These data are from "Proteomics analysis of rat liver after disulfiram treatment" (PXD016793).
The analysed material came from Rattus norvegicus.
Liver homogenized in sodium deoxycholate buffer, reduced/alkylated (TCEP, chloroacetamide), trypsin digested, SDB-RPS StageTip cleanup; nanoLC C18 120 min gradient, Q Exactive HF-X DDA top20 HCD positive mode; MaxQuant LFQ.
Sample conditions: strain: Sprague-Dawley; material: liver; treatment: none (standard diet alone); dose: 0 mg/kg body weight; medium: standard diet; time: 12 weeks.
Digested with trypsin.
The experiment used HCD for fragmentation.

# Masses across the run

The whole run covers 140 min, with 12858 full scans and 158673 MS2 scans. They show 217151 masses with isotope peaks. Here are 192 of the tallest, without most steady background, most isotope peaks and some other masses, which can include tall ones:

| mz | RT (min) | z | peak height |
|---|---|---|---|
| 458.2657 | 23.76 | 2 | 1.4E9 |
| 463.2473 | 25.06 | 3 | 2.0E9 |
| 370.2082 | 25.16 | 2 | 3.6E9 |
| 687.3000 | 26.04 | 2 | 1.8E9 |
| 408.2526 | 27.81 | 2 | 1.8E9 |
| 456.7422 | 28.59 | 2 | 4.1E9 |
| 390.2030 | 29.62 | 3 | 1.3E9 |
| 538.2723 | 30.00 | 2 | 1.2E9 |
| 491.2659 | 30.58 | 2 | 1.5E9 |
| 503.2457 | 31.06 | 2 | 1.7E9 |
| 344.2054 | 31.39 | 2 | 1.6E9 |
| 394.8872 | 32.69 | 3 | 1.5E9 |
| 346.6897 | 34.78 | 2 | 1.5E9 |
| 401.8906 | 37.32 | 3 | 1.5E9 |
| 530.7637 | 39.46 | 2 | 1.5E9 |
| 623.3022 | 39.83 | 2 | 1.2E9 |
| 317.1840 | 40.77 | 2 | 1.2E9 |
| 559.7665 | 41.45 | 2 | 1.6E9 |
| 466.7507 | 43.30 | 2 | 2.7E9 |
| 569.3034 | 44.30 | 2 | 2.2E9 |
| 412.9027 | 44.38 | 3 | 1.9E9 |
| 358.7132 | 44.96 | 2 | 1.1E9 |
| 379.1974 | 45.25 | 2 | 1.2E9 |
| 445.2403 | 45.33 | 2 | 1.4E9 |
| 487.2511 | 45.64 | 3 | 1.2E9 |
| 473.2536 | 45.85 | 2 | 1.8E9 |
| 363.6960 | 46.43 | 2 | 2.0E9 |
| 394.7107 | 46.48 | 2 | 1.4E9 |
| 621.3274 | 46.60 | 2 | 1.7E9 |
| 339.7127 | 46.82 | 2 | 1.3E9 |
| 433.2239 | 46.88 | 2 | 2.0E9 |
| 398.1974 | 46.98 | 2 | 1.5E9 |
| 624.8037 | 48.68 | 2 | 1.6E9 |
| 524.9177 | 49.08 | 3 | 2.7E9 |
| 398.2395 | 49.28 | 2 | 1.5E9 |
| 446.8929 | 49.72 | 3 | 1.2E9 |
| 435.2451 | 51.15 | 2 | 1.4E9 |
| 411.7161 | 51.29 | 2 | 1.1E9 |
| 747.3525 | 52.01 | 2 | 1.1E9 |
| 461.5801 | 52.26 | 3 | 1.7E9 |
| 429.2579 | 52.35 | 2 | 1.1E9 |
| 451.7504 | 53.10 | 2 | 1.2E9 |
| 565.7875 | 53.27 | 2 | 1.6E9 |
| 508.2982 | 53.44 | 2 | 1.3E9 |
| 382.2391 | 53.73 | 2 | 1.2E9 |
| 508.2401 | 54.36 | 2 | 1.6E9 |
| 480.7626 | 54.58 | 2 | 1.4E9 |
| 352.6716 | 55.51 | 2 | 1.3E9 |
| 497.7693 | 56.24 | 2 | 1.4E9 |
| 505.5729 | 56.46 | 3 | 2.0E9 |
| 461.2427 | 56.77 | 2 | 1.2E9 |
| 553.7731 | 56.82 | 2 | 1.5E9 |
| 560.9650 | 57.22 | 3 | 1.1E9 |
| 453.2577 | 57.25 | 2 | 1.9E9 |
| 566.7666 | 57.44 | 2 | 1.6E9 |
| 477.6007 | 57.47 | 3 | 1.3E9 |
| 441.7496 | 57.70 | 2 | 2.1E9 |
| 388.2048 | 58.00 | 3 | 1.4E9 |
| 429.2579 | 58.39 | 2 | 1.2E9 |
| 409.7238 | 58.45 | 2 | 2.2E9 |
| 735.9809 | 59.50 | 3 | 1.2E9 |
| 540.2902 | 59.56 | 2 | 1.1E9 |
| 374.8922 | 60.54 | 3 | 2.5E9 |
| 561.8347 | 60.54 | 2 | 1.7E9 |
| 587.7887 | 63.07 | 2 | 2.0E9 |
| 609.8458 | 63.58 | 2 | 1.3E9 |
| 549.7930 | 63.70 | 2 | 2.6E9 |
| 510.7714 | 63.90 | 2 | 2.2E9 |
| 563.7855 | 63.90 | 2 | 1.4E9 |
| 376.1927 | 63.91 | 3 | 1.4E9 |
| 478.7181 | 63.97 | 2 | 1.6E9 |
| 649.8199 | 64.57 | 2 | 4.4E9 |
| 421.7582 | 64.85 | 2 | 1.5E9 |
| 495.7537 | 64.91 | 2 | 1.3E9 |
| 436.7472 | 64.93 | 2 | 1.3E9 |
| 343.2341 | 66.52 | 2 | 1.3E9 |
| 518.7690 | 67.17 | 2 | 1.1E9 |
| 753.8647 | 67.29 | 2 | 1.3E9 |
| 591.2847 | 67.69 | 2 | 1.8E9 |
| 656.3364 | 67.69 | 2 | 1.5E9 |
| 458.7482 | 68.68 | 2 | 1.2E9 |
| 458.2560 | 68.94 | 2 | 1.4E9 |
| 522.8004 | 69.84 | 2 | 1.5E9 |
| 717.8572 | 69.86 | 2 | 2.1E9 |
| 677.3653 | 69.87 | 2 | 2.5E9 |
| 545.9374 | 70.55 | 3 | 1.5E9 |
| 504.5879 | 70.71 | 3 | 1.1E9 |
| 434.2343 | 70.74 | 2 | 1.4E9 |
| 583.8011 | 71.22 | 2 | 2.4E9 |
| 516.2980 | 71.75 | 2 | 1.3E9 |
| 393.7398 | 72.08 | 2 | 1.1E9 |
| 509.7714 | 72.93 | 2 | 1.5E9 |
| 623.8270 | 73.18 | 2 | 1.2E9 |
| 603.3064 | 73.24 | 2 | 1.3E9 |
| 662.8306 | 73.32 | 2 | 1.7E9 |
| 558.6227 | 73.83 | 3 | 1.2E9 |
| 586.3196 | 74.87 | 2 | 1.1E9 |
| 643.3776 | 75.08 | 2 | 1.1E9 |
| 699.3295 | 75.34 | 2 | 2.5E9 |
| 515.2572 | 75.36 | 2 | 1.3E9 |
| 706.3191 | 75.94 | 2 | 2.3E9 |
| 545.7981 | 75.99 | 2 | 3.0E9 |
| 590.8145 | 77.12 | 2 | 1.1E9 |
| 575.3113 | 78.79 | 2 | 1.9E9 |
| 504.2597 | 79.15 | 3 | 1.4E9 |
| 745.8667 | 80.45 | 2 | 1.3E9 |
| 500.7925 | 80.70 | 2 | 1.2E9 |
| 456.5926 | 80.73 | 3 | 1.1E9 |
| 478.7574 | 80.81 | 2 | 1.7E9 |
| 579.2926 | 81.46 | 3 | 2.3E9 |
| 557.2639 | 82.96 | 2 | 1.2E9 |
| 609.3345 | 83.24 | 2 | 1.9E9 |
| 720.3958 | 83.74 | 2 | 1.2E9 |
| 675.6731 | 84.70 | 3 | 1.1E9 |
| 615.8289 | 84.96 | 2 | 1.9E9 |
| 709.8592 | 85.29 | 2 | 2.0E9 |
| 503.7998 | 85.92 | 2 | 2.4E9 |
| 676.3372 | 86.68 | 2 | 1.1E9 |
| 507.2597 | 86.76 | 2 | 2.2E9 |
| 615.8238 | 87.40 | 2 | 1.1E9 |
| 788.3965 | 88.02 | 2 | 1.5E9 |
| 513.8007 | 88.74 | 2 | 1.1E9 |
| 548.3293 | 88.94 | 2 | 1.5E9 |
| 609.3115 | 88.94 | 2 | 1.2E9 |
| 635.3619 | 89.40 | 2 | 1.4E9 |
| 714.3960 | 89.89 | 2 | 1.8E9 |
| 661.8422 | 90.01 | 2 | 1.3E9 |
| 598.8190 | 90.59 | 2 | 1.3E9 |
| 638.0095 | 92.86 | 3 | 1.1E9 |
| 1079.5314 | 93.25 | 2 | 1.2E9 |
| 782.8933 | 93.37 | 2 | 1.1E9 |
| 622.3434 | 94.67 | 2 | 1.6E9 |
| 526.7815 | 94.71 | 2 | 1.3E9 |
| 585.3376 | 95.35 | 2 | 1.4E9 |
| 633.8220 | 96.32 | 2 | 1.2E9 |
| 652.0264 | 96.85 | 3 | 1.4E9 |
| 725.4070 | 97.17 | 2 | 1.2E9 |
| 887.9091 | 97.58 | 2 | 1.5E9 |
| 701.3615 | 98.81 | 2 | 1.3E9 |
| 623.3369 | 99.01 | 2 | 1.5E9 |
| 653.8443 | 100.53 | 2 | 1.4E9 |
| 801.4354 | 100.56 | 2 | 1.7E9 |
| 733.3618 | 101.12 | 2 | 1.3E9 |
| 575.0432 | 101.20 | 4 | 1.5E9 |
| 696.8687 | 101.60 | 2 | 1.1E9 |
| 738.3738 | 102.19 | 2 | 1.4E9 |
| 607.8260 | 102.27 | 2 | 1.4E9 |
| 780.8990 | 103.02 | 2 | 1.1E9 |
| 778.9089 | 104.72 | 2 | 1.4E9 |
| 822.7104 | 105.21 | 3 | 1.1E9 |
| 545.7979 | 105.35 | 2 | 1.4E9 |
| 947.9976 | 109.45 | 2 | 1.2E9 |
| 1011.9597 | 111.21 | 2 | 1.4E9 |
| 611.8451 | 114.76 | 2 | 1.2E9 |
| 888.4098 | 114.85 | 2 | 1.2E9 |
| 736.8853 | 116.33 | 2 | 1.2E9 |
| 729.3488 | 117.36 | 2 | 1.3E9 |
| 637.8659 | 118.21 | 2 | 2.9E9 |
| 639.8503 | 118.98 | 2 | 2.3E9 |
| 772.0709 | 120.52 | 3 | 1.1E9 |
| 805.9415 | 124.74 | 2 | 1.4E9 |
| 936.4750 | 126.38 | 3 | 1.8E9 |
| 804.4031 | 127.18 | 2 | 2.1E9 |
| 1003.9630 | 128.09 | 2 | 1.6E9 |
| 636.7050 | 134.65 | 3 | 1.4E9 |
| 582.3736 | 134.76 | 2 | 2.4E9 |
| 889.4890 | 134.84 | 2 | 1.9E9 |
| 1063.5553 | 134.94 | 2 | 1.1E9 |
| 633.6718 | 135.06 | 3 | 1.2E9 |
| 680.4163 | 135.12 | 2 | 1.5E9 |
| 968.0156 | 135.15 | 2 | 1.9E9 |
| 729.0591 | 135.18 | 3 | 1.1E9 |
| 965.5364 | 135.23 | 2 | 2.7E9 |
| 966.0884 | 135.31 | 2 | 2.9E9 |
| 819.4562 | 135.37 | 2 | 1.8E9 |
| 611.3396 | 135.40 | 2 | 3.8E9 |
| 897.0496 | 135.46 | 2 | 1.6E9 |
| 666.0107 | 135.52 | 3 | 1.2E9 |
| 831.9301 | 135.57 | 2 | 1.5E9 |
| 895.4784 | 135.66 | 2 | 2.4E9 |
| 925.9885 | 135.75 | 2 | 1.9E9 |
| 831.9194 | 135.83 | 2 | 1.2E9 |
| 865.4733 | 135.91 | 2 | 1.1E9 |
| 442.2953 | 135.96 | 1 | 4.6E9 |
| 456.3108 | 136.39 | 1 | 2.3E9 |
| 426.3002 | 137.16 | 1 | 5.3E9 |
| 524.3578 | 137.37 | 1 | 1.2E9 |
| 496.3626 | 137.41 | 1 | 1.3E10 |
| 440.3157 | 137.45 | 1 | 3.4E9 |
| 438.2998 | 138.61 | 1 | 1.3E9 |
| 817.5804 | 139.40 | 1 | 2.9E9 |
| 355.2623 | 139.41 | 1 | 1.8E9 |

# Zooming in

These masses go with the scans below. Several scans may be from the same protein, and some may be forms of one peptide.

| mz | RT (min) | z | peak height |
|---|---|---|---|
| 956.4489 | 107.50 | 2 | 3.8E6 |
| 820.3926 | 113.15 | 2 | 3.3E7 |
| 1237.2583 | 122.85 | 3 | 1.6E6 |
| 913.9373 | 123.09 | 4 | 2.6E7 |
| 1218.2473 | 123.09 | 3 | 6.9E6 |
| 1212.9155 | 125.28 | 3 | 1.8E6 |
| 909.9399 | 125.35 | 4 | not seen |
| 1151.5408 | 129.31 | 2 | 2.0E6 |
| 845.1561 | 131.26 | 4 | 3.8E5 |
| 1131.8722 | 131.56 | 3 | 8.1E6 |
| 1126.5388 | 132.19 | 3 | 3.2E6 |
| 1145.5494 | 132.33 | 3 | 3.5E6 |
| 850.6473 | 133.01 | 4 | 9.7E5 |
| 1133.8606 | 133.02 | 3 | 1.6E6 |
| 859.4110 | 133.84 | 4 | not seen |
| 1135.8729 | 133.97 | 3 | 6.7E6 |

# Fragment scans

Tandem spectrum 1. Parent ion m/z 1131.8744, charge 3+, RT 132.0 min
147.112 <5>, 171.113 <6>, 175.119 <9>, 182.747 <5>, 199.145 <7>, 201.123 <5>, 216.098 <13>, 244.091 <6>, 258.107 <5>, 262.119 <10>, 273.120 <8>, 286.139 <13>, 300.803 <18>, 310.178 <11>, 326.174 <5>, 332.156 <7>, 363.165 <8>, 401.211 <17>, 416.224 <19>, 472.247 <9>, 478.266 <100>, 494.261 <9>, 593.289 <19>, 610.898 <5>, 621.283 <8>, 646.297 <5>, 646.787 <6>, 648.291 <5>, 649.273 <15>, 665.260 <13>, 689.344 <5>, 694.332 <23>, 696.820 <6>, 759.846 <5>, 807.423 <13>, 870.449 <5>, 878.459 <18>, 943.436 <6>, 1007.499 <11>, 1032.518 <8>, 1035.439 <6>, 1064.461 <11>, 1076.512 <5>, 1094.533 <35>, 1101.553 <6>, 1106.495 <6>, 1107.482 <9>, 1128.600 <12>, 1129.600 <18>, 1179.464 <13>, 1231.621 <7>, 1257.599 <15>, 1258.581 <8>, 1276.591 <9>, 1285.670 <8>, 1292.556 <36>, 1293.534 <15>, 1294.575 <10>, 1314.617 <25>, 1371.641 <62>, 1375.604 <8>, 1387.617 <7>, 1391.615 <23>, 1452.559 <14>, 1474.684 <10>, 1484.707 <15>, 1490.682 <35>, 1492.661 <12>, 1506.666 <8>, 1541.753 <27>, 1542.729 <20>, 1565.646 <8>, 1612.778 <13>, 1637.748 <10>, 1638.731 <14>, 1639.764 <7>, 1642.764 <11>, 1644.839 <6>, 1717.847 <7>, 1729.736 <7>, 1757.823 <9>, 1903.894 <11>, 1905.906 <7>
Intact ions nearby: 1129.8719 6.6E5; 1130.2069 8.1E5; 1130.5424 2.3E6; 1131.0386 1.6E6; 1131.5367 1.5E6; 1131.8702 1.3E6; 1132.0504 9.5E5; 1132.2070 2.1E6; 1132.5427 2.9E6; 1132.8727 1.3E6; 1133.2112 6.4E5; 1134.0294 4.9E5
First choice: GYSFGHP(ox)SSVAGEVVFNTGLGGYSEALTDPAYK
Match confidence: weak, 55%
Other candidates: GYSFGH(ox)PSSVAGEVVFNTGLGGYSEALTDPAYK - very weak, 15%
Localization is not certain.
Protein: Carbamoyl-phosphate synthase [ammonia], mitochondrial (Cps1, P07756), if the peptide is right
Annotated peaks (best match):
147.11,y1
171.11,internal-VA
199.15,internal-VV
216.10,internal-NT
258.11,internal-AGE
262.12,internal-FN
273.12,internal-NTG
286.14,internal-GEV
310.18,y2
363.17,internal-FNT
478.27,y4
593.29,y5
646.79,b13++
649.27,b6
694.33,y6
807.42,y7
878.46,y8
943.44,y18-H2O++
1007.50,y9
1035.44,b10
1076.51,y10-H2O
1094.53,y10
1106.50,b11
1257.60,y11
1258.58,b25++
1292.56,b13
1314.62,y12
1371.64,y13
1391.62,b14
1484.71,y14
1490.68,b15
1541.75,y15
1542.73,b31++
1637.75,b16
1642.76,y16
1903.89,y18

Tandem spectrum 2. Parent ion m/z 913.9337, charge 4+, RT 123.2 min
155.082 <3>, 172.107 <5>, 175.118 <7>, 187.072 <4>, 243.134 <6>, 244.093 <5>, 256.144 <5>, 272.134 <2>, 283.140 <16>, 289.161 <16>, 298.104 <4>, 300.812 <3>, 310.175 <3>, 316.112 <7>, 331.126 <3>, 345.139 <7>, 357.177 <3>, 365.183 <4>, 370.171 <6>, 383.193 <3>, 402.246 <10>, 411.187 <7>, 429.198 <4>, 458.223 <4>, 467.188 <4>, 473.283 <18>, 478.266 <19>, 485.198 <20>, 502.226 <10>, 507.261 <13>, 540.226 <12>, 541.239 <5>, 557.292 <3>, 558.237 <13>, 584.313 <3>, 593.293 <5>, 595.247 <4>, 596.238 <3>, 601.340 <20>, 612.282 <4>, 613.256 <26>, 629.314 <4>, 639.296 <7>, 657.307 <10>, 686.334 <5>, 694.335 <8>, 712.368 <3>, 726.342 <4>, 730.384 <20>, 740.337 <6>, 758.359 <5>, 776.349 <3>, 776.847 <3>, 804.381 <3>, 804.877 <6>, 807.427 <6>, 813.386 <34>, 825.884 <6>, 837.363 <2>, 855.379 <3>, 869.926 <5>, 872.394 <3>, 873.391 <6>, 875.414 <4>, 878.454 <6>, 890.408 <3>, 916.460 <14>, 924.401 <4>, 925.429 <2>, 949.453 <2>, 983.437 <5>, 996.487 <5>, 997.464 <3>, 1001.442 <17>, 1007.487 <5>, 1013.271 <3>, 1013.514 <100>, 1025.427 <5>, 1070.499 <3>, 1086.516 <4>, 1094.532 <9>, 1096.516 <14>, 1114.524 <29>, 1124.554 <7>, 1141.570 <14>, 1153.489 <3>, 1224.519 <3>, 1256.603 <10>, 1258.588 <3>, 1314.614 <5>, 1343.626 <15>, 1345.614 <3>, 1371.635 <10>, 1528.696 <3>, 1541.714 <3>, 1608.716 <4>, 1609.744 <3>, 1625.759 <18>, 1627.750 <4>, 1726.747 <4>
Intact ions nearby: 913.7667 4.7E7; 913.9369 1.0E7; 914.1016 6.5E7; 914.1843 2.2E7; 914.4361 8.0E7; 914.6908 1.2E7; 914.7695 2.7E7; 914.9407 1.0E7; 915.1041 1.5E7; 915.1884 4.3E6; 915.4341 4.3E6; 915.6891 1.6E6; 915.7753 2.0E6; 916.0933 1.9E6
First choice: M(ox)KGYSFGHPSSVAGEVVFNTGLGGYSEALTDPAYK
Match confidence: strong, 90%
Protein: Carbamoyl-phosphate synthase [ammonia], mitochondrial (Cps1, P07756)
Annotated peaks:
310.18,y2
357.18,internal-VAGE
370.17,b10+++
478.27,y4
502.23,b9-H2O++
593.29,y5
629.31,y11++
639.30,b12-NH3++
686.33,y13++
694.34,y6
776.35,b15++
776.85,b15++ 13C
807.43,y7
813.39,y16-NH3++
825.88,b16++
869.93,y17-H2O++
875.41,b17++
878.45,y8
924.40,b8
949.45,b28+++
997.46,b19-NH3++
1007.49,y9
1094.53,y10
1141.57,b22++
1314.61,y12
1371.64,y13
1625.76,y16-NH3
1627.75,b32-H2O++

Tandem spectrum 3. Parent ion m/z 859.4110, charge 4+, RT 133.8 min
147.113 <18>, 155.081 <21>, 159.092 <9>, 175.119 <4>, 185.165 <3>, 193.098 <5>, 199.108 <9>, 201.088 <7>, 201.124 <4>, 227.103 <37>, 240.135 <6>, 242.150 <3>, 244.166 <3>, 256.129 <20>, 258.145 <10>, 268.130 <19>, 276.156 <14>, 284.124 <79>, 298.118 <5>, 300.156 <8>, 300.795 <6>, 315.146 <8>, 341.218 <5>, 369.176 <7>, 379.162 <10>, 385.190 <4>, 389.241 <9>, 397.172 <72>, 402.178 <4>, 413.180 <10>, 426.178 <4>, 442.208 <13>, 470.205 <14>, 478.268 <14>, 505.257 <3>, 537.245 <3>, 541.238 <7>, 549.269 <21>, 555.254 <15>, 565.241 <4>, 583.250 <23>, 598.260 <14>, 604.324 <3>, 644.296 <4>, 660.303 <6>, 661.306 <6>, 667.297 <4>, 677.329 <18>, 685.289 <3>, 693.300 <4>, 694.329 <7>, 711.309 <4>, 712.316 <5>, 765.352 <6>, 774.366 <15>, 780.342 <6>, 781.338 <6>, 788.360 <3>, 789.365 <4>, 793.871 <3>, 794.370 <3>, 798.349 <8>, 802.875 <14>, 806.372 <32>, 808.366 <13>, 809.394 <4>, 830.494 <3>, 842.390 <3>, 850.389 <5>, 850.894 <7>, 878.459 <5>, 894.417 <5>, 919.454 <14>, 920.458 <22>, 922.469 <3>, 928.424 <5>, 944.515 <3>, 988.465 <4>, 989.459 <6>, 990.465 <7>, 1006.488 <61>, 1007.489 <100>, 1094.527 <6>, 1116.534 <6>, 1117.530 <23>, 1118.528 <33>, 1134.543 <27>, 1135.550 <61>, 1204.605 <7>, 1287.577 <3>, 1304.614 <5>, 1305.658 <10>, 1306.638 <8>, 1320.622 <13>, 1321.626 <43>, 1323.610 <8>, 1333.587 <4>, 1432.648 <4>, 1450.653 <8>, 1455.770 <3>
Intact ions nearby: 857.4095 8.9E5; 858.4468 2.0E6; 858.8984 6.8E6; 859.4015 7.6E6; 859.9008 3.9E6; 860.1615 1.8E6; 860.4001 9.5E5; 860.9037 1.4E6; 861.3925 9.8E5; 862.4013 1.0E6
First choice: GYSFGH(cam)PSSVAGEVVFNTGLGGYSEALTDPAYK
Match confidence: very weak, 20%
Other candidates: (cam)-GYSFGHPSSVAGEVVFNTGLGGYSEALTDPAYK - very weak, 15%
Localization is not certain.
Protein: Carbamoyl-phosphate synthase [ammonia], mitochondrial (Cps1, P07756), if the peptide is right
Annotated peaks (best match):
147.11,y1
193.10,a2
240.14,internal-SVA-H2O
258.15,internal-SVA
284.12,internal-DPA
402.18,b7++
478.27,y4
667.30,b13++
677.33,y13-H2O++
694.33,y6
878.46,y8
990.47,y9-NH3
1007.49,y9
1094.53,y10
1135.55,y22-H2O++
1333.59,b13
1432.65,b14

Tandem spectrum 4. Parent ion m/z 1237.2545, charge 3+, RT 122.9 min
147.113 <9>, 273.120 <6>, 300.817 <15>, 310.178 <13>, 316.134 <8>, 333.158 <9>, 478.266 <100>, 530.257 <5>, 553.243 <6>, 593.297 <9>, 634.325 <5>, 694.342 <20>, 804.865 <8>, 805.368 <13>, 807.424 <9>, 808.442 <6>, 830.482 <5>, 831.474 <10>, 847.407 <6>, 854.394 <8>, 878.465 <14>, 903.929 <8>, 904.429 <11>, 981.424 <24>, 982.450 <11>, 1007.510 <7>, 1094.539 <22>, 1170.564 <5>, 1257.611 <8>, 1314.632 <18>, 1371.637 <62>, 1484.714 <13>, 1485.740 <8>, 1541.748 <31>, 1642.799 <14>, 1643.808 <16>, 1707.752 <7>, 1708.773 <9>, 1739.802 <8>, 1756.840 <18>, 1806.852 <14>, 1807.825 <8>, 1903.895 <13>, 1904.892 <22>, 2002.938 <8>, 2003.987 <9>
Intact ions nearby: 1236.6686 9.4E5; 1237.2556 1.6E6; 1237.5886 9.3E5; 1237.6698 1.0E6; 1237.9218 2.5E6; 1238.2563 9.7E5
Compared with scan 2, the neutral mass is about 57.04 Da heavier. The peaks in common include scan 2's y5, y6, y7, y8, y9, y10, y12 and y13. Shifted by that mass, divided by the ion's charge: that scan's b8 to 981.42, b15++ to 804.87, b16++ to 854.39, b17++ to 903.93.
First choice: M(ox)K(cam)GYSFGHPSSVAGEVVFNTGLGGYSEALTDPAYK
Match confidence: weak, 55%
Other candidates: (cam)-M(ox)KGYSFGHPSSVAGEVVFNTGLGGYSEALTDPAYK - very weak, 10%; M(ox)KGYSFGH(cam)PSSVAGEVVFNTGLGGYSEALTDPAYK - very weak, 5%
Localization is not certain.
Protein: Carbamoyl-phosphate synthase [ammonia], mitochondrial (Cps1, P07756), if the peptide is right
Annotated peaks (best match):
147.11,y1
273.12,internal-NTG
310.18,y2
316.13,b2-NH3
333.16,b2
478.27,y4
553.24,b4
593.30,y5
694.34,y6
804.87,b15++
805.37,b15++ 13C
807.42,y7
854.39,b16++
878.47,y8
903.93,b17++
904.43,b17++ 13C
981.42,b8
1007.51,y9
1094.54,y10
1257.61,y11
1314.63,y12
1371.64,y13
1484.71,y14
1541.75,y15
1642.80,y16
1643.81,y16 13C
1707.75,b16
1739.80,y17-NH3
1756.84,y17
1806.85,b17
1903.90,y18
1904.89,y18 13C

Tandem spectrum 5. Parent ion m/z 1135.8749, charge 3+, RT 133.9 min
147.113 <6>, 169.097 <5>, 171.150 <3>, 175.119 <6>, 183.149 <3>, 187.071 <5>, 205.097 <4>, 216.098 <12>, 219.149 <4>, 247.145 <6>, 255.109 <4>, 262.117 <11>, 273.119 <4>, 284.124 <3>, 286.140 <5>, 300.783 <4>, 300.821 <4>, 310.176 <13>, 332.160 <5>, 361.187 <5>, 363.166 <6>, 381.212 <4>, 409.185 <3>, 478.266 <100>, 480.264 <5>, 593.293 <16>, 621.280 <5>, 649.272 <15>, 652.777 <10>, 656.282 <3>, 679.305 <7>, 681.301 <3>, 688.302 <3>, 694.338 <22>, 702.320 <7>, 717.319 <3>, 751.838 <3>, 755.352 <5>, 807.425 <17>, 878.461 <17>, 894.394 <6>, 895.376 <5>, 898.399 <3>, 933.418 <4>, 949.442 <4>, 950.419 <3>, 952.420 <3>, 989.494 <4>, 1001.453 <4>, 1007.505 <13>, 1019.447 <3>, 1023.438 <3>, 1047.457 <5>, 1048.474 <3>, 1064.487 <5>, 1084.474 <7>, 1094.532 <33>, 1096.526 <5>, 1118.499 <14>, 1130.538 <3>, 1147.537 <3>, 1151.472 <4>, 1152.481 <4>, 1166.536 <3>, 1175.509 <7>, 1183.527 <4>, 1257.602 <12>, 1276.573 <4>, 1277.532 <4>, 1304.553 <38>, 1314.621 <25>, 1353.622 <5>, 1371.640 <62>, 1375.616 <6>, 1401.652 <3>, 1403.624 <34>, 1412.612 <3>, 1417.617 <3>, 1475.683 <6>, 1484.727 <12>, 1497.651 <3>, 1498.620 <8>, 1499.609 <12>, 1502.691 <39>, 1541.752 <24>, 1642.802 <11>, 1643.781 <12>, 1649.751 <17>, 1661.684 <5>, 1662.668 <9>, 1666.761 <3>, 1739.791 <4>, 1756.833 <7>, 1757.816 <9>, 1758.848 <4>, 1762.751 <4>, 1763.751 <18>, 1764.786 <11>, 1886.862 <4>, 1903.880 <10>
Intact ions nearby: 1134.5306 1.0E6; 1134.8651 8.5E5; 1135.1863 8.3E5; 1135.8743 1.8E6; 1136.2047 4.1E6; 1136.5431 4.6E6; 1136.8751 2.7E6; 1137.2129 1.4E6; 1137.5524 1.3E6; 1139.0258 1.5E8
First choice: GYSFGHPS(fo)SVAGEVVFNTGLGGYSEALTDPAYK
Match confidence: weak, 40%
Other candidates: GYSFGHPSS(fo)VAGEVVFNTGLGGYSEALTDPAYK - weak, 40%
Localization is not certain.
Protein: Carbamoyl-phosphate synthase [ammonia], mitochondrial (Cps1, P07756)
Annotated peaks (best match):
147.11,y1
169.10,internal-PA
187.07,internal-GE
205.10,internal-FG
216.10,internal-NT
219.15,internal-VF-CO
247.15,internal-VF
255.11,internal-NTG-H2O
262.12,internal-FN
273.12,internal-NTG
284.12,internal-DPA
286.14,internal-GEV
310.18,y2
332.16,internal-PAY
361.19,internal-VFN
363.17,internal-FNT
381.21,y3
478.27,y4
593.29,y5
621.28,a6
649.27,b6
652.78,b13++
694.34,y6
702.32,b14++
751.84,b15++
807.43,y7
878.46,y8
989.49,y9-H2O
1007.51,y9
1047.46,b10
1094.53,y10
1118.50,b11
1147.54,b23-H2O++
1175.51,b12
1257.60,y11
1304.55,b13
1314.62,y12
1353.62,y13-H2O
1371.64,y13
1403.62,b14
1484.73,y14
1502.69,b15
1541.75,y15
1642.80,y16
1649.75,b16
1739.79,y17-NH3
1756.83,y17
1886.86,y18-NH3

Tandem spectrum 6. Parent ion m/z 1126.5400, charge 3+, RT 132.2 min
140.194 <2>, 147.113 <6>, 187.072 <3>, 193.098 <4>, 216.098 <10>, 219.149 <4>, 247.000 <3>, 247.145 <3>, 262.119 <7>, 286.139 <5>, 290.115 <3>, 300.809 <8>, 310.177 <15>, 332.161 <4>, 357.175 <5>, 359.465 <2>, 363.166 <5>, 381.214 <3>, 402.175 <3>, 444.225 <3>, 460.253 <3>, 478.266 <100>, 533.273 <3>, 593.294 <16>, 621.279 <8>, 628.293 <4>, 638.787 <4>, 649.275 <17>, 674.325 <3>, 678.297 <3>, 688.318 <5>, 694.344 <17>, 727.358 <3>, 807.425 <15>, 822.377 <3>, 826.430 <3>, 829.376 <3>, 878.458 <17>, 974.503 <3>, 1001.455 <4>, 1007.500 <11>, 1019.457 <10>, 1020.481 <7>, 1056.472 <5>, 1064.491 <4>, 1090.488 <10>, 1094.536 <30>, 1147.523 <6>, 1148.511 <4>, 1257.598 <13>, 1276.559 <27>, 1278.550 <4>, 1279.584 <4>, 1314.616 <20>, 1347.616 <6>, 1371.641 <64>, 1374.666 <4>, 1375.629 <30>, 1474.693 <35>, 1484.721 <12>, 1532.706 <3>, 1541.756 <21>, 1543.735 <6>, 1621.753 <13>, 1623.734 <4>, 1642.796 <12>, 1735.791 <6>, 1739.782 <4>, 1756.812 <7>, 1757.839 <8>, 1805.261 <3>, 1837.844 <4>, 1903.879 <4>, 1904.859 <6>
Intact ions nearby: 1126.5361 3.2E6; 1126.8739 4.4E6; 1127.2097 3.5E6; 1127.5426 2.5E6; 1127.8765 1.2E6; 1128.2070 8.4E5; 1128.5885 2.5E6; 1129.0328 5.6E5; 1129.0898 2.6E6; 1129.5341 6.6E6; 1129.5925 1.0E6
Compared with scan 2, this peptide measures about 275.11 Da lighter. Shared peaks include that scan's y5, y6, y7, y8, y9, y10, y12 and y13. Shifted by that mass, divided by the ion's charge: that scan's b15++ to 638.79 (b13++ here), b16++ to 688.32 (b14++ here).
First choice: GYSFGHPSSVAGEVVFNTGLGGYSEALTDPAYK
Match confidence: very strong, 99%
Protein: Carbamoyl-phosphate synthase [ammonia], mitochondrial (Cps1, P07756)
Annotated peaks:
147.11,y1
187.07,internal-GE
193.10,a2
216.10,internal-NT
219.15,internal-VF-CO
247.15,internal-VF
262.12,internal-FN
286.14,internal-GEV
290.12,b3-H2O
310.18,y2
332.16,internal-PAY
357.18,internal-VAGE
363.17,internal-FNT
381.21,y3
460.25,y4-H2O
478.27,y4
593.29,y5
621.28,a6
638.79,b13++
649.28,b6
688.32,b14++
694.34,y6
807.43,y7
878.46,y8
1001.46,b10-H2O
1007.50,y9
1019.46,b10
1090.49,b11
1094.54,y10
1147.52,b12
1257.60,y11
1276.56,b13
1314.62,y12
1371.64,y13
1375.63,b14
1474.69,b15
1484.72,y14
1541.76,y15
1621.75,b16
1642.80,y16
1735.79,b17
1739.78,y17-NH3
1756.81,y17
1903.88,y18

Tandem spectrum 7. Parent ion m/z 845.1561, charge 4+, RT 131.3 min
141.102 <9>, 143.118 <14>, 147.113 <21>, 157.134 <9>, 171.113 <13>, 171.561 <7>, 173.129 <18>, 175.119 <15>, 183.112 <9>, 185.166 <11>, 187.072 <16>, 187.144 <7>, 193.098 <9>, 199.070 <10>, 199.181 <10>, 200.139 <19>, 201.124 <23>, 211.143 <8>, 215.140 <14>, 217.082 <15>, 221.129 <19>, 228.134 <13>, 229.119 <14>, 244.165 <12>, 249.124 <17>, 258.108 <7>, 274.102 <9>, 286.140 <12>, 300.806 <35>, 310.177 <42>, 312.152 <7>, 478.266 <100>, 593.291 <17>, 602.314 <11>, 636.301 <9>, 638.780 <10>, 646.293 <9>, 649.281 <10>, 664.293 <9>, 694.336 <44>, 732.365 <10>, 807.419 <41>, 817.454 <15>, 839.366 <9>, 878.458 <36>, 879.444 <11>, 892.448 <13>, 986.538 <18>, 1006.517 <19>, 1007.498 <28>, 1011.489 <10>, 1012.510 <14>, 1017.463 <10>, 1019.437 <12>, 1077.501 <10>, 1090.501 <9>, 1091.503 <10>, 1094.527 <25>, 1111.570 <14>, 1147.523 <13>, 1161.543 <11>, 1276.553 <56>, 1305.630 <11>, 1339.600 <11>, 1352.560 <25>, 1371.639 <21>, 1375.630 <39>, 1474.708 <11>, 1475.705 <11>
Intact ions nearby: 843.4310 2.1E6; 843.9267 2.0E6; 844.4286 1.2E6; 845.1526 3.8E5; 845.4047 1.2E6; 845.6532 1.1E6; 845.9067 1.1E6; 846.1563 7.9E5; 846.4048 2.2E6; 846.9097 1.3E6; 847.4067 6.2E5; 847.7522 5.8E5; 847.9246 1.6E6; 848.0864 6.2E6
Same neutral mass as scan 6, at another charge. The peaks in common include that scan's y4, y5, y6, y7, y8, y9, y10 and y13.
First choice: GYSFGHPSSVAGEVVFNTGLGGYSEALTDPAYK
Match confidence: very strong, 99%
Protein: Carbamoyl-phosphate synthase [ammonia], mitochondrial (Cps1, P07756)
Annotated peaks:
143.12,internal-VA-CO
147.11,y1
171.11,internal-VA
187.07,internal-GE
187.14,internal-LT-CO
193.10,a2
199.07,internal-SE-H2O
201.12,internal-EV-CO
215.14,internal-LT
217.08,internal-SE
228.13,internal-VAG
229.12,internal-EV
258.11,internal-AGE
286.14,internal-GEV
310.18,y2
478.27,y4
593.29,y5
638.78,b13++
649.28,b6
694.34,y6
807.42,y7
878.46,y8
1007.50,y9
1077.50,y10-NH3
1090.50,b11
1091.50,b11 13C
1094.53,y10
1147.52,b12
1276.55,b13
1371.64,y13
1375.63,b14
1474.71,b15
1475.71,b15 13C

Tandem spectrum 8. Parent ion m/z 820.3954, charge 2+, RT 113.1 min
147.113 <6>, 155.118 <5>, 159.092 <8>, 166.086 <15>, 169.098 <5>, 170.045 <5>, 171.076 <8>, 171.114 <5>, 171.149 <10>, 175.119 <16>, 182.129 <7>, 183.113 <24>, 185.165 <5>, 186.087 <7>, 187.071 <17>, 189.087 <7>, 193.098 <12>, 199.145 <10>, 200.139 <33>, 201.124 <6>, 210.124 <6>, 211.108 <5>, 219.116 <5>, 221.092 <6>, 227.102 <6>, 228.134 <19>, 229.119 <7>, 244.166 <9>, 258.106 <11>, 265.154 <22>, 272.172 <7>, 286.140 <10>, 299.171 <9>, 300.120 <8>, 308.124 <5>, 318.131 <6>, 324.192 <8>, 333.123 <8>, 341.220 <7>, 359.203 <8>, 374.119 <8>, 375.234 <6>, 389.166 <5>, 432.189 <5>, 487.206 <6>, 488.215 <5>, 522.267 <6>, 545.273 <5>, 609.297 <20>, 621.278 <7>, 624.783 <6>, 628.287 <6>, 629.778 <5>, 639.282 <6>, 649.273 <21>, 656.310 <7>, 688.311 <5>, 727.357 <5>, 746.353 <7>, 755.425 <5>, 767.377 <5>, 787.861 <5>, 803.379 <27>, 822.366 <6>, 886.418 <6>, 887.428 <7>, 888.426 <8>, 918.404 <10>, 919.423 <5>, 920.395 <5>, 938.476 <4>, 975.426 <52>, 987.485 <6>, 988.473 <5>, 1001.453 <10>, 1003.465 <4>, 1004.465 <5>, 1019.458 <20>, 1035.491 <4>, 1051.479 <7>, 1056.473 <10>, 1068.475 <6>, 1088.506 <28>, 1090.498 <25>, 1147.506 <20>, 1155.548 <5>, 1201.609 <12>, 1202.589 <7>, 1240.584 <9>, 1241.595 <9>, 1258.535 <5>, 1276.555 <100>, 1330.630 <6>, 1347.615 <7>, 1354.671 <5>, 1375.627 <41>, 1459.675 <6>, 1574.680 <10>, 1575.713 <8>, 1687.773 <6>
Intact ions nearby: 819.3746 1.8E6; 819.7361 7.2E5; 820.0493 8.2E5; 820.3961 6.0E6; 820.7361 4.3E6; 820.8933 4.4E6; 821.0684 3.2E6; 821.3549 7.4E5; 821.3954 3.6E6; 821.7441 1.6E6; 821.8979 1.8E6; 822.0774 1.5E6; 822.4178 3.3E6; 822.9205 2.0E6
Against scan 7, the neutral mass is about 1737.82 Da lighter. Recurring here: scan 7's b6, b11, b12, b13 and b14.
First choice: GYSFGHPSSVAGEVVF
Match confidence: very strong, 99%
Protein: Carbamoyl-phosphate synthase [ammonia], mitochondrial (Cps1, P07756)
Annotated peaks:
166.09,y1
193.10,a2
221.09,b2
228.13,internal-VAG
258.11,internal-AGE
265.15,y2
286.14,internal-GEV
308.12,b3
621.28,a6
629.78,b13-H2O++
649.27,b6
688.31,b14++
920.40,b9
1001.45,b10-H2O
1019.46,b10
1090.50,b11
1147.51,b12
1258.54,b13-H2O
1276.56,b13
1375.63,b14

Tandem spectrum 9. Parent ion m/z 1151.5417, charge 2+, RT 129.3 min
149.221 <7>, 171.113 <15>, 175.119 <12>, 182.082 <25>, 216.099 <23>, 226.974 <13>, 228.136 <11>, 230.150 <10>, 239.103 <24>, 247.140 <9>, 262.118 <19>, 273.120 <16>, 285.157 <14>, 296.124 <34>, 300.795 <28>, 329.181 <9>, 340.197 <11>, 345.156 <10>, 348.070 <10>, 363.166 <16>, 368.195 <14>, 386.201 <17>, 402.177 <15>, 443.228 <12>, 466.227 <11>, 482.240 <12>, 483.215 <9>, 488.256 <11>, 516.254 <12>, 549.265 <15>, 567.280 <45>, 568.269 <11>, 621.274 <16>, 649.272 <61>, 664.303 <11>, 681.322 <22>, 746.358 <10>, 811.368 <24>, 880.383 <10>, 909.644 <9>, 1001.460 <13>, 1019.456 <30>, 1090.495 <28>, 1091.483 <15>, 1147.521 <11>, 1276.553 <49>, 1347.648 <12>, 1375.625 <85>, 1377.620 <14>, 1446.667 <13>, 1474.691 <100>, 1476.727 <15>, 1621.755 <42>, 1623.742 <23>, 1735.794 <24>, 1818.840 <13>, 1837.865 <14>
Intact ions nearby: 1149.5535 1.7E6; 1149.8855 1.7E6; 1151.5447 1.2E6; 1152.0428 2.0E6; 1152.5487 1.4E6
Relative to scan 8, this peptide measures about 662.29 Da heavier. The peaks in common include scan 8's b6, b10, b11, b12, b13 and b14.
First choice: GYSFGHPSSVAGEVVFNTGLGGY
Match confidence: very strong, 99%
Protein: Carbamoyl-phosphate synthase [ammonia], mitochondrial (Cps1, P07756)
Annotated peaks:
171.11,internal-VA
182.08,y1
216.10,internal-NT
228.14,internal-VAG
239.10,y2
262.12,internal-FN
273.12,internal-NTG
285.16,internal-GLGG
296.12,y3
329.18,internal-TGLG
345.16,internal-FNT-H2O
363.17,internal-FNT
386.20,internal-NTGL
466.23,y5
549.27,y6-H2O
567.28,y6
621.27,a6
649.27,b6
664.30,y7-NH3
681.32,y7
811.37,y8-NH3
1001.46,b10-H2O
1019.46,b10
1090.50,b11
1147.52,b12
1276.55,b13
1375.63,b14
1474.69,b15
1621.76,b16
1735.79,b17
1818.84,b18-H2O

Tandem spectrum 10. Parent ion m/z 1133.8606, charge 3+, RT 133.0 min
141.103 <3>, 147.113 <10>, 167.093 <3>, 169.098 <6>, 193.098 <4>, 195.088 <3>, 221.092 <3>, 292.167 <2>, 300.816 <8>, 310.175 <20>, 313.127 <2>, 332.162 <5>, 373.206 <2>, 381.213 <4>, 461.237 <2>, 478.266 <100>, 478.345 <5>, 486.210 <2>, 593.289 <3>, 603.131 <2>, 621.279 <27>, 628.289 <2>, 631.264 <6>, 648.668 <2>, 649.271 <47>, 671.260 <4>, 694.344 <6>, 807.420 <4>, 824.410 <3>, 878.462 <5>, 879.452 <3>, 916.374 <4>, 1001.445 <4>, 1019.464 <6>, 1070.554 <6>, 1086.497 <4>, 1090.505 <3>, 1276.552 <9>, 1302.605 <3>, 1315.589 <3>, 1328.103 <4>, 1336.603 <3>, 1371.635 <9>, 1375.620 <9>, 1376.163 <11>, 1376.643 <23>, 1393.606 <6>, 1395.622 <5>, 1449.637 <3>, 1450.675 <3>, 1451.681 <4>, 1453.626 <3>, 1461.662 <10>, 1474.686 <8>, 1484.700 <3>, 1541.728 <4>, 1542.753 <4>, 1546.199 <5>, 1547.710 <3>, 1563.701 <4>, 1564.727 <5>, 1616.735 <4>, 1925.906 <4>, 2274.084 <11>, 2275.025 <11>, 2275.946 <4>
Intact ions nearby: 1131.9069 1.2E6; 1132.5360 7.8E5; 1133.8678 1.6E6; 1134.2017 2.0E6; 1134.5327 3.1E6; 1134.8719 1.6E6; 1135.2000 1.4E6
Relative to scan 6, the neutral mass is about 21.96 Da heavier. Shared peaks include scan 6's y1, y2, y3, y4, y5, y6, y7 and y8. Shifted by that mass: that scan's y12 to 1336.60, y13 to 1393.61, y15 to 1563.70.
First choice: GYSFGHPSSVAGEVVFNTGLGGYSEALTDPAYK plus a sodium ion in place of a proton (+21.982 Da), site not determined
Match confidence: strong, 90%
Protein: Carbamoyl-phosphate synthase [ammonia], mitochondrial (Cps1, P07756)
Annotated peaks:
141.10,internal-PA-CO
147.11,y1
167.09,internal-GH-CO
169.10,internal-PA
193.10,a2
195.09,internal-GH
221.09,b2
292.17,y2-H2O
310.18,y2
332.16,internal-PAY
381.21,y3
461.24,y4-NH3
478.27,y4
593.29,y5
621.28,a6
631.26,b6-H2O
649.27,b6
694.34,y6
807.42,y7
878.46,y8
1001.45,b10-H2O
1019.46,b10
1090.51,b11
1276.55,b13
1336.60,y12
1375.62,b14
1376.16,y27++
1393.61,y13
1395.62,b28-NH3++
1461.66,b29++
1474.69,b15
1563.70,y15
1925.91,y18

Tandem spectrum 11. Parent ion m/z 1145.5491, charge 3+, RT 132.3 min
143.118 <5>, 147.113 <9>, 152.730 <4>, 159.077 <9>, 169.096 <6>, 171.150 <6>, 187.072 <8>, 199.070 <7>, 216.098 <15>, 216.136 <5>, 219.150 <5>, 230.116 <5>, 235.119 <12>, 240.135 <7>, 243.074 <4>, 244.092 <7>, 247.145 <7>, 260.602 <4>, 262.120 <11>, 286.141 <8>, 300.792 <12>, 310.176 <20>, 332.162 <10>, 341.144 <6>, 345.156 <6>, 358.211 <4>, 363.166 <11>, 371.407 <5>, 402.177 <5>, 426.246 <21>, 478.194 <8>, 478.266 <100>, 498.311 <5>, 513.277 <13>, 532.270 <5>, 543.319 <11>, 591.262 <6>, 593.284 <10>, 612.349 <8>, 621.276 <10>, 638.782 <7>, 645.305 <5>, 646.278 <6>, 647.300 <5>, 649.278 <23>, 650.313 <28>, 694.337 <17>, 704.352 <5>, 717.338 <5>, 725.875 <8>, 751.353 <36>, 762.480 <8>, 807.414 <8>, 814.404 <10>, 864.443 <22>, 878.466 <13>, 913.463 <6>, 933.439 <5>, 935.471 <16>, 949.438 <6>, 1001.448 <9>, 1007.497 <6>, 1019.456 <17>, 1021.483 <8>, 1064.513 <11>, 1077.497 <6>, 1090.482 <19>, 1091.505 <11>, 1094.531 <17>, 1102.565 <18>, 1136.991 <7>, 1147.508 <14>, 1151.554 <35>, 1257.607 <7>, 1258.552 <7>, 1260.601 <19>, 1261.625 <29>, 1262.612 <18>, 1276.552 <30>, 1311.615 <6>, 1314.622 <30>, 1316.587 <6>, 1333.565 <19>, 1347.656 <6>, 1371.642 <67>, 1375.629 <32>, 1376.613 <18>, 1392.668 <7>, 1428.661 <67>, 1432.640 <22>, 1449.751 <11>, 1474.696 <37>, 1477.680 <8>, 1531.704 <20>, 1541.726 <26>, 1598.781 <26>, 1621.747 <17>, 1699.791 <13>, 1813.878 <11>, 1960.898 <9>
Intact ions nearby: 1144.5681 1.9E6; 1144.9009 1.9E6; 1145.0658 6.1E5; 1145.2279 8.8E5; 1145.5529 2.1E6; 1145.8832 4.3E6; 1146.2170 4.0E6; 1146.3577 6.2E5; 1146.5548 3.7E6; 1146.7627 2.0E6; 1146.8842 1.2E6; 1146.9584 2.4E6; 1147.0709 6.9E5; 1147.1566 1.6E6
Compared with scan 6, the neutral mass is about 57.03 Da heavier. The peaks in common include scan 6's b13, b13++, b14, b15, b16, y1, y2 and y4. Shifted by that mass: that scan's y5 to 650.31, y7 to 864.44, y8 to 935.47, y9 to 1064.51, y10 to 1151.55.
First choice: GYSFGHPSSVAGEVVFNTGLGGYSEALTD(cam)PAYK
Match confidence: moderate, 70%
Protein: Carbamoyl-phosphate synthase [ammonia], mitochondrial (Cps1, P07756), if the peptide is right
Annotated peaks:
147.11,y1
159.08,internal-TG
169.10,internal-PA
187.07,internal-GE
216.10,internal-NT
219.15,internal-VF-CO
235.12,internal-HP
247.15,internal-VF
262.12,internal-FN
286.14,internal-GEV
310.18,y2
332.16,internal-PAY
341.14,internal-D(cam)PA
345.16,internal-FNT-H2O
363.17,internal-FNT
478.27,y4
621.28,a6
638.78,b13++
649.28,b6
650.31,y5
751.35,y6
864.44,y7
935.47,y8
1001.45,b10-H2O
1019.46,b10
1021.48,y19-H2O++
1064.51,y9
1090.48,b11
1147.51,b12
1151.55,y10
1258.55,b13-H2O
1276.55,b13
1314.62,y11
1371.64,y12
1375.63,b14
1428.66,y13
1474.70,b15
1541.73,y14
1598.78,y15
1621.75,b16
1699.79,y16
1813.88,y17
1960.90,y18

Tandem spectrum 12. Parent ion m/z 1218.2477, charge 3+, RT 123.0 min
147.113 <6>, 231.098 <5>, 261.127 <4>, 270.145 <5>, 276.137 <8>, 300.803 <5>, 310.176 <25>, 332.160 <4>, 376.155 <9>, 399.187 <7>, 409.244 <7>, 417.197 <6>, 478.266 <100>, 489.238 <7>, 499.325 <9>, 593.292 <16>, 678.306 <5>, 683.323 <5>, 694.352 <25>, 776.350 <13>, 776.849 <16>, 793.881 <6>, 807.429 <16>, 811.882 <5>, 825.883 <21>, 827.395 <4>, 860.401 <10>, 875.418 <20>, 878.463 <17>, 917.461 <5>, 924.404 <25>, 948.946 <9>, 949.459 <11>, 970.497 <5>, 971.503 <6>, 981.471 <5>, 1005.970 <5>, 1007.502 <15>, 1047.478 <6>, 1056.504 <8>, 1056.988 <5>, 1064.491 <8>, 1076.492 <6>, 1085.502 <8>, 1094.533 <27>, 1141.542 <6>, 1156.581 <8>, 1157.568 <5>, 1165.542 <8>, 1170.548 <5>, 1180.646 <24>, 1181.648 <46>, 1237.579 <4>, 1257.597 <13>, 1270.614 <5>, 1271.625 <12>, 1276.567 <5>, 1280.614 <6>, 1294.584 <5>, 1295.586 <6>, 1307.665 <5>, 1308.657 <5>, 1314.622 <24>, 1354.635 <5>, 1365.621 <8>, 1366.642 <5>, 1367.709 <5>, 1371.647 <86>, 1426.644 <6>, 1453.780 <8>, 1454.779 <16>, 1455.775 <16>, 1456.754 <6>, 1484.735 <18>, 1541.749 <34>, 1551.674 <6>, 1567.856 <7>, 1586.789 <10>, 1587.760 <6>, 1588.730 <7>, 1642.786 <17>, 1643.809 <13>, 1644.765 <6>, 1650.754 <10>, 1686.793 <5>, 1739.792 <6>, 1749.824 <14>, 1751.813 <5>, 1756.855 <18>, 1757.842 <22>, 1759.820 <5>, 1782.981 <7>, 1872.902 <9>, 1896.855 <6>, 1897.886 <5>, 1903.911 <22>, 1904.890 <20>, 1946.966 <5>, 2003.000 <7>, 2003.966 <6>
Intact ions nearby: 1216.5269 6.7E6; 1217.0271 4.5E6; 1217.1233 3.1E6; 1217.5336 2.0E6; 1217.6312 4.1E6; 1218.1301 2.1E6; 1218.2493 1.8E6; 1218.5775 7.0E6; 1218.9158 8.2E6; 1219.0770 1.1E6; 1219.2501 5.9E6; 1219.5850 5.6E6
The same neutral mass as scan 2, at another charge and at about the same time. Recurring here: scan 2's y5, y6, y7, y8, y9, y10, y12 and y13.
First choice: M(ox)KGYSFGHPSSVAGEVVFNTGLGGYSEALTDPAYK
Match confidence: very strong, 99%
Protein: Carbamoyl-phosphate synthase [ammonia], mitochondrial (Cps1, P07756)
Annotated peaks:
147.11,y1
276.14,b2
310.18,y2
332.16,internal-PAY
478.27,y4
593.29,y5
683.32,b13++
694.35,y6
776.35,b15++
776.85,b15++ 13C
807.43,y7
825.88,b16++
860.40,b8-CH4SO
875.42,b17++
878.46,y8
924.40,b8
948.95,b18++
1005.97,b19++
1007.50,y9
1047.48,b20-H2O++
1056.50,b20++
1076.49,b21-NH3++
1094.53,y10
1141.54,b22++
1257.60,y11
1276.57,b12-H2O
1294.58,b12
1295.59,b12 13C
1314.62,y12
1354.64,y13-NH3
1365.62,b13
1371.65,y13
1484.74,y14
1541.75,y15
1551.67,b15
1642.79,y16
1650.75,b16
1739.79,y17-NH3
1749.82,b17
1756.86,y17
1903.91,y18
2003.00,y19

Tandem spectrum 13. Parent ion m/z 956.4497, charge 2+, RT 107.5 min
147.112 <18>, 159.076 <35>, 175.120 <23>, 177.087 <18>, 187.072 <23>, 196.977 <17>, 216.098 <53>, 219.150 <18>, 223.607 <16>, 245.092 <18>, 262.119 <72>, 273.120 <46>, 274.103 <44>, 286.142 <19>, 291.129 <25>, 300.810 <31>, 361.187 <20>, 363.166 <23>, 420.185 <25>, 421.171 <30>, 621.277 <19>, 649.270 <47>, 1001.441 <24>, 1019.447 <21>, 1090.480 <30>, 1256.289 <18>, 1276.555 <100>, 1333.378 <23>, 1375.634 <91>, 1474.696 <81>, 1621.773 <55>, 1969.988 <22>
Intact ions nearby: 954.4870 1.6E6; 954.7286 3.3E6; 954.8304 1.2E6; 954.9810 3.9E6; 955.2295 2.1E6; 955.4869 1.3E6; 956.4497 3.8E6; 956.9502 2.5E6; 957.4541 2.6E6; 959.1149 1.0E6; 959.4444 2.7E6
Compared with scan 8, the neutral mass is about 272.11 Da heavier. Recurring here: that scan's b6, b10, b11, b13 and b14.
First choice: GYSFGHPSSVAGEVVFNTG
Match confidence: strong, 90%
Protein: Carbamoyl-phosphate synthase [ammonia], mitochondrial (Cps1, P07756)
Annotated peaks:
159.08,y2-H2O
177.09,y2
187.07,internal-GE
216.10,internal-NT
262.12,internal-FN
273.12,y3-H2O
274.10,y3-NH3
291.13,y3
361.19,internal-VFN
363.17,internal-FNT
420.19,y4-H2O
421.17,y4-NH3
621.28,a6
649.27,b6
1001.44,b10-H2O
1019.45,b10
1090.48,b11
1276.56,b13
1375.63,b14
1474.70,b15
1621.77,b16

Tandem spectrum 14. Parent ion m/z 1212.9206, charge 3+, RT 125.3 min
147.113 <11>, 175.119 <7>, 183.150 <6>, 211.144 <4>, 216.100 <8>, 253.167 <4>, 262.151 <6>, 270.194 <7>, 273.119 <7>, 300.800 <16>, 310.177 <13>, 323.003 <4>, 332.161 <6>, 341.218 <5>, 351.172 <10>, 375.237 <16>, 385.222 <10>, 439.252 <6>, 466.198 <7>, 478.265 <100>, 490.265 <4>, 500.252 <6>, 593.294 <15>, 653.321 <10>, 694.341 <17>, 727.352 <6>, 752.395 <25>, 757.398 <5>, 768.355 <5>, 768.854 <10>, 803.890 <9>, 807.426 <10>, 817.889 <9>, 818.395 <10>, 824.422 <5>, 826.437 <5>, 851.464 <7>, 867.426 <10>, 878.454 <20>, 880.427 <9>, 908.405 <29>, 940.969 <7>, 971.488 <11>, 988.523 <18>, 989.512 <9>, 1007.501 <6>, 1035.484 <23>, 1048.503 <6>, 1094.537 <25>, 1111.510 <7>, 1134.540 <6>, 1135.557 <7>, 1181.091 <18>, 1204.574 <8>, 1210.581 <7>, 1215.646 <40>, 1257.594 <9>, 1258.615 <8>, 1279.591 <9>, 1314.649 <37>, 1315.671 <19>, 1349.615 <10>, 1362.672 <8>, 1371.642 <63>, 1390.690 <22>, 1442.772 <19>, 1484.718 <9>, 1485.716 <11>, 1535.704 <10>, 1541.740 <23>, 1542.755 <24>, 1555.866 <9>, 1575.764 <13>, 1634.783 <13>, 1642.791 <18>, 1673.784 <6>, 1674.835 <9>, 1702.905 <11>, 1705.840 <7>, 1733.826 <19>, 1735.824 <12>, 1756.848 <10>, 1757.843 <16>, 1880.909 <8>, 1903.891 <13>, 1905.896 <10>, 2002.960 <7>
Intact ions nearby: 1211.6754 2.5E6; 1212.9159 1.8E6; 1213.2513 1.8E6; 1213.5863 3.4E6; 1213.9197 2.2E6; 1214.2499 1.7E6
Relative to scan 2, this peptide measures about 15.97 Da lighter. Recurring here: scan 2's y4, y5, y6, y7, y8, y9, y10 and y13. Shifted by that mass, divided by the ion's charge: that scan's b15++ to 768.36, b16++ to 817.89, b17++ to 867.43.
First choice: MKGYSFGHPSSVAGEVVFNTGLGGYSEALTDPAYK
Match confidence: very strong, 99%
Protein: Carbamoyl-phosphate synthase [ammonia], mitochondrial (Cps1, P07756)
Annotated peaks:
147.11,y1
216.10,internal-NT
273.12,internal-NTG
310.18,y2
332.16,internal-PAY
478.27,y4
593.29,y5
694.34,y6
768.36,b15++
807.43,y7
817.89,b16++
818.40,b16++ 13C
867.43,b17++
878.45,y8
908.41,b8
940.97,b18++
989.51,y9-H2O
1007.50,y9
1048.50,b20++
1094.54,y10
1135.56,y22-H2O++
1257.59,y11
1349.62,b13
1371.64,y13
1484.72,y14
1485.72,y14 13C
1535.70,b15
1541.74,y15
1542.76,y15 13C
1634.78,b16
1642.79,y16
1705.84,a17
1733.83,b17
1756.85,y17
1757.84,y17 13C
1880.91,b18
1903.89,y18
2002.96,y19

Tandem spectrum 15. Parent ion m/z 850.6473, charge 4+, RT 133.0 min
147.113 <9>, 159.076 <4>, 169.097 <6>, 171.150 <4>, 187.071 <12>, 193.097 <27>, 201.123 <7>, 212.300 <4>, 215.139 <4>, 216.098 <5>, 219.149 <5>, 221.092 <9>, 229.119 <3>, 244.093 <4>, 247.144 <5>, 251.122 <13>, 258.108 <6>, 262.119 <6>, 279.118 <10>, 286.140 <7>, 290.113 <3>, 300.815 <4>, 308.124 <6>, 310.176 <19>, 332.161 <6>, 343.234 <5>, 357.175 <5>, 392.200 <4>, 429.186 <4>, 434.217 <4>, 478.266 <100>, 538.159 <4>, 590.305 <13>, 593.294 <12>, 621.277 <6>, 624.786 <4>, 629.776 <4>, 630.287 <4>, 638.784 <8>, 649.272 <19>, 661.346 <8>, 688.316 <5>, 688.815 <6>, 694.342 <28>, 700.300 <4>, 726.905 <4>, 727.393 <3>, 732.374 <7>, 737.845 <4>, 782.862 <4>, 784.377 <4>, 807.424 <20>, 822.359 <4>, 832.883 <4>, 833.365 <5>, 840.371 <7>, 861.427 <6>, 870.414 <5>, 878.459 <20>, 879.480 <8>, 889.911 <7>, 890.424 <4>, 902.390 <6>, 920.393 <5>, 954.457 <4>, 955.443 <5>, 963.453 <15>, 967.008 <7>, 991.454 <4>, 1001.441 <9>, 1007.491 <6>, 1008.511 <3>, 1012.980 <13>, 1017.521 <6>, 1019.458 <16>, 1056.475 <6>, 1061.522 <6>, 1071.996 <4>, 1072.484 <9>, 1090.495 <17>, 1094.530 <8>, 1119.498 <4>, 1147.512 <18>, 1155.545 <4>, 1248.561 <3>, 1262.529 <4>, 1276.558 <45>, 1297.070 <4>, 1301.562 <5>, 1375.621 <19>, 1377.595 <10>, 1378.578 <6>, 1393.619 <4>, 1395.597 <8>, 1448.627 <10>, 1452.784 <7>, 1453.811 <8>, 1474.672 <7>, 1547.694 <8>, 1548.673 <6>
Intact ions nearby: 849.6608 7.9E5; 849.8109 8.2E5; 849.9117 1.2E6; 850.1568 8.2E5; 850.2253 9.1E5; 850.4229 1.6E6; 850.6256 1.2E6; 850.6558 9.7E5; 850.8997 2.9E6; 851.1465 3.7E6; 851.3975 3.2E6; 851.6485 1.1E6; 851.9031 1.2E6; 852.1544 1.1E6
Same neutral mass and time as scan 10, whose b15, y2, y4, y5, y6, y7, y8 and y13 are here too. So it is probably the same peptide, though this scan can't settle it alone.
First choice: unknown

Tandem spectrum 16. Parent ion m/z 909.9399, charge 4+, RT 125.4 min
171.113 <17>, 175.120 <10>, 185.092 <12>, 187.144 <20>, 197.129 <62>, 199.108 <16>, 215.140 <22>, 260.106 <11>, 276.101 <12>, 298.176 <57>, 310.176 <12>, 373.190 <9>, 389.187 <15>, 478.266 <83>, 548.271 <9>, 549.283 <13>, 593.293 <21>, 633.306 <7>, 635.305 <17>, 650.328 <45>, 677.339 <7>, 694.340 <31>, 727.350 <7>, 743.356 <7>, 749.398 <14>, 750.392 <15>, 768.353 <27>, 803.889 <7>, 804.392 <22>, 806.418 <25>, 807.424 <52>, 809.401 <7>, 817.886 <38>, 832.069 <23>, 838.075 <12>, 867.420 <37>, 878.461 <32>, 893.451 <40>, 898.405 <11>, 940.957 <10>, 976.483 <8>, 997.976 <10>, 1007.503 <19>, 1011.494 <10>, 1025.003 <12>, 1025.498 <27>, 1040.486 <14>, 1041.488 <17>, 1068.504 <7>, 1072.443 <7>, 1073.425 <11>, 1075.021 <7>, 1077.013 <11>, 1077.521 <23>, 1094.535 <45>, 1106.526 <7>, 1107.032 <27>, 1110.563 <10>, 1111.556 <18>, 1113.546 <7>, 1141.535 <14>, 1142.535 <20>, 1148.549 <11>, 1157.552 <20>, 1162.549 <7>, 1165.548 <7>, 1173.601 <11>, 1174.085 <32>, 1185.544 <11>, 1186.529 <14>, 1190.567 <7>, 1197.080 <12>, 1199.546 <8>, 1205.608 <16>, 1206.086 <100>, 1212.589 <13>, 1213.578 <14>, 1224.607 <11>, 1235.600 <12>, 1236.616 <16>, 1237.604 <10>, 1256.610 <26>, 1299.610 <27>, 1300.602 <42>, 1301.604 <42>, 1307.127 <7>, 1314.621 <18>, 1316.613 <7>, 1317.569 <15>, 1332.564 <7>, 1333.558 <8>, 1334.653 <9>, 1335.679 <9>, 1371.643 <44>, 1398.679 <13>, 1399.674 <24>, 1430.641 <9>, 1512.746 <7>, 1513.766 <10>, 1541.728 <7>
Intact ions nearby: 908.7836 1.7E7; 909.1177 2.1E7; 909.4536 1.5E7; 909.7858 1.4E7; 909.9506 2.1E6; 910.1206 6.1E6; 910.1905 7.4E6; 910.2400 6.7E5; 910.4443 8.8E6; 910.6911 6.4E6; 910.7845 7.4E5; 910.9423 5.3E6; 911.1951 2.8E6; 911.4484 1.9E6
The same neutral mass as scan 14, in a different charge state and at about the same time. Recurring here: that scan's y4, y5, y6, y7, y8, y9, y10 and y13.
First choice: MKGYSFGHPSSVAGEVVFNTGLGGYSEALTDPAYK
Match confidence: very strong, 99%
Protein: Carbamoyl-phosphate synthase [ammonia], mitochondrial (Cps1, P07756)
Annotated peaks:
310.18,y2
478.27,y4
593.29,y5
694.34,y6
768.35,b15++
807.42,y7
817.89,b16++
867.42,b17++
878.46,y8
940.96,b18++
997.98,b19++
1007.50,y9
1068.50,b21-NH3++
1077.01,b21++
1077.52,b21++ 13C
1094.54,y10
1107.03,y21-H2O++
1190.57,b24++
1314.62,y12
1371.64,y13
Likely also present: LTTPTYGDLNHLVSATM(ox)SGVTTC(cam)LR [z=3] - y1 175.12, b2 215.14, y4 549.28, y5 650.33, y6 749.40, y7 806.42, y8 893.45, y9 1040.49, y10 1141.54, b11 1213.58, y12 1299.61, y13 1398.68

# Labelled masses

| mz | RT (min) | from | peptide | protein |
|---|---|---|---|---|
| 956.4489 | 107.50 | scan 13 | GYSFGHPSSVAGEVVFNTG | Cps1 |
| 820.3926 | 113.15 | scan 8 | GYSFGHPSSVAGEVVF | Cps1 |
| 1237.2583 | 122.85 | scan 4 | M(ox)K(cam)GYSFGHPSSVAGEVVFNTGLGGYSEALTDPAYK (uncertain) | Cps1, if the peptide is right |
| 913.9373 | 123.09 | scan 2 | M(ox)KGYSFGHPSSVAGEVVFNTGLGGYSEALTDPAYK | Cps1 |
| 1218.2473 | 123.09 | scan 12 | M(ox)KGYSFGHPSSVAGEVVFNTGLGGYSEALTDPAYK | Cps1 |
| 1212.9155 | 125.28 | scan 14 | MKGYSFGHPSSVAGEVVFNTGLGGYSEALTDPAYK | Cps1 |
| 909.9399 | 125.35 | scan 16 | MKGYSFGHPSSVAGEVVFNTGLGGYSEALTDPAYK | Cps1 |
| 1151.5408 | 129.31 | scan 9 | GYSFGHPSSVAGEVVFNTGLGGY | Cps1 |
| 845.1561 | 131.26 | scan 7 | GYSFGHPSSVAGEVVFNTGLGGYSEALTDPAYK | Cps1 |
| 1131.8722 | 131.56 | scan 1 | GYSFGHP(ox)SSVAGEVVFNTGLGGYSEALTDPAYK (uncertain) | Cps1, if the peptide is right |
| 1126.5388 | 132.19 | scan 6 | GYSFGHPSSVAGEVVFNTGLGGYSEALTDPAYK | Cps1 |
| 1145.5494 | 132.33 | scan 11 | GYSFGHPSSVAGEVVFNTGLGGYSEALTD(cam)PAYK (uncertain) | Cps1, if the peptide is right |
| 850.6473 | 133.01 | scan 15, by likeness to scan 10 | GYSFGHPSSVAGEVVFNTGLGGYSEALTDPAYK, carrying a sodium ion in place of a proton (+21.982 Da) at an undetermined site | Cps1 |
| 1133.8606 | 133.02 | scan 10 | GYSFGHPSSVAGEVVFNTGLGGYSEALTDPAYK with a sodium ion in place of a proton (+21.982 Da); the site is not settled | Cps1 |
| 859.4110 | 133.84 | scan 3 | GYSFGH(cam)PSSVAGEVVFNTGLGGYSEALTDPAYK (only a guess) | Cps1, if the peptide is right |
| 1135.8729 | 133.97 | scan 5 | GYSFGHPS(fo)SVAGEVVFNTGLGGYSEALTDPAYK (site uncertain) | Cps1 |

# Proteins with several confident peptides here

- Scans 2, 5, 6, 7, 8, 9, 10, 12, 13, 14 and 16: 5 peptides of Carbamoyl-phosphate synthase [ammonia], mitochondrial (Cps1, P07756). These scans cover residues 56-90 of its 1500 residues. Scans 1, 3, 4 and 11 may belong here too.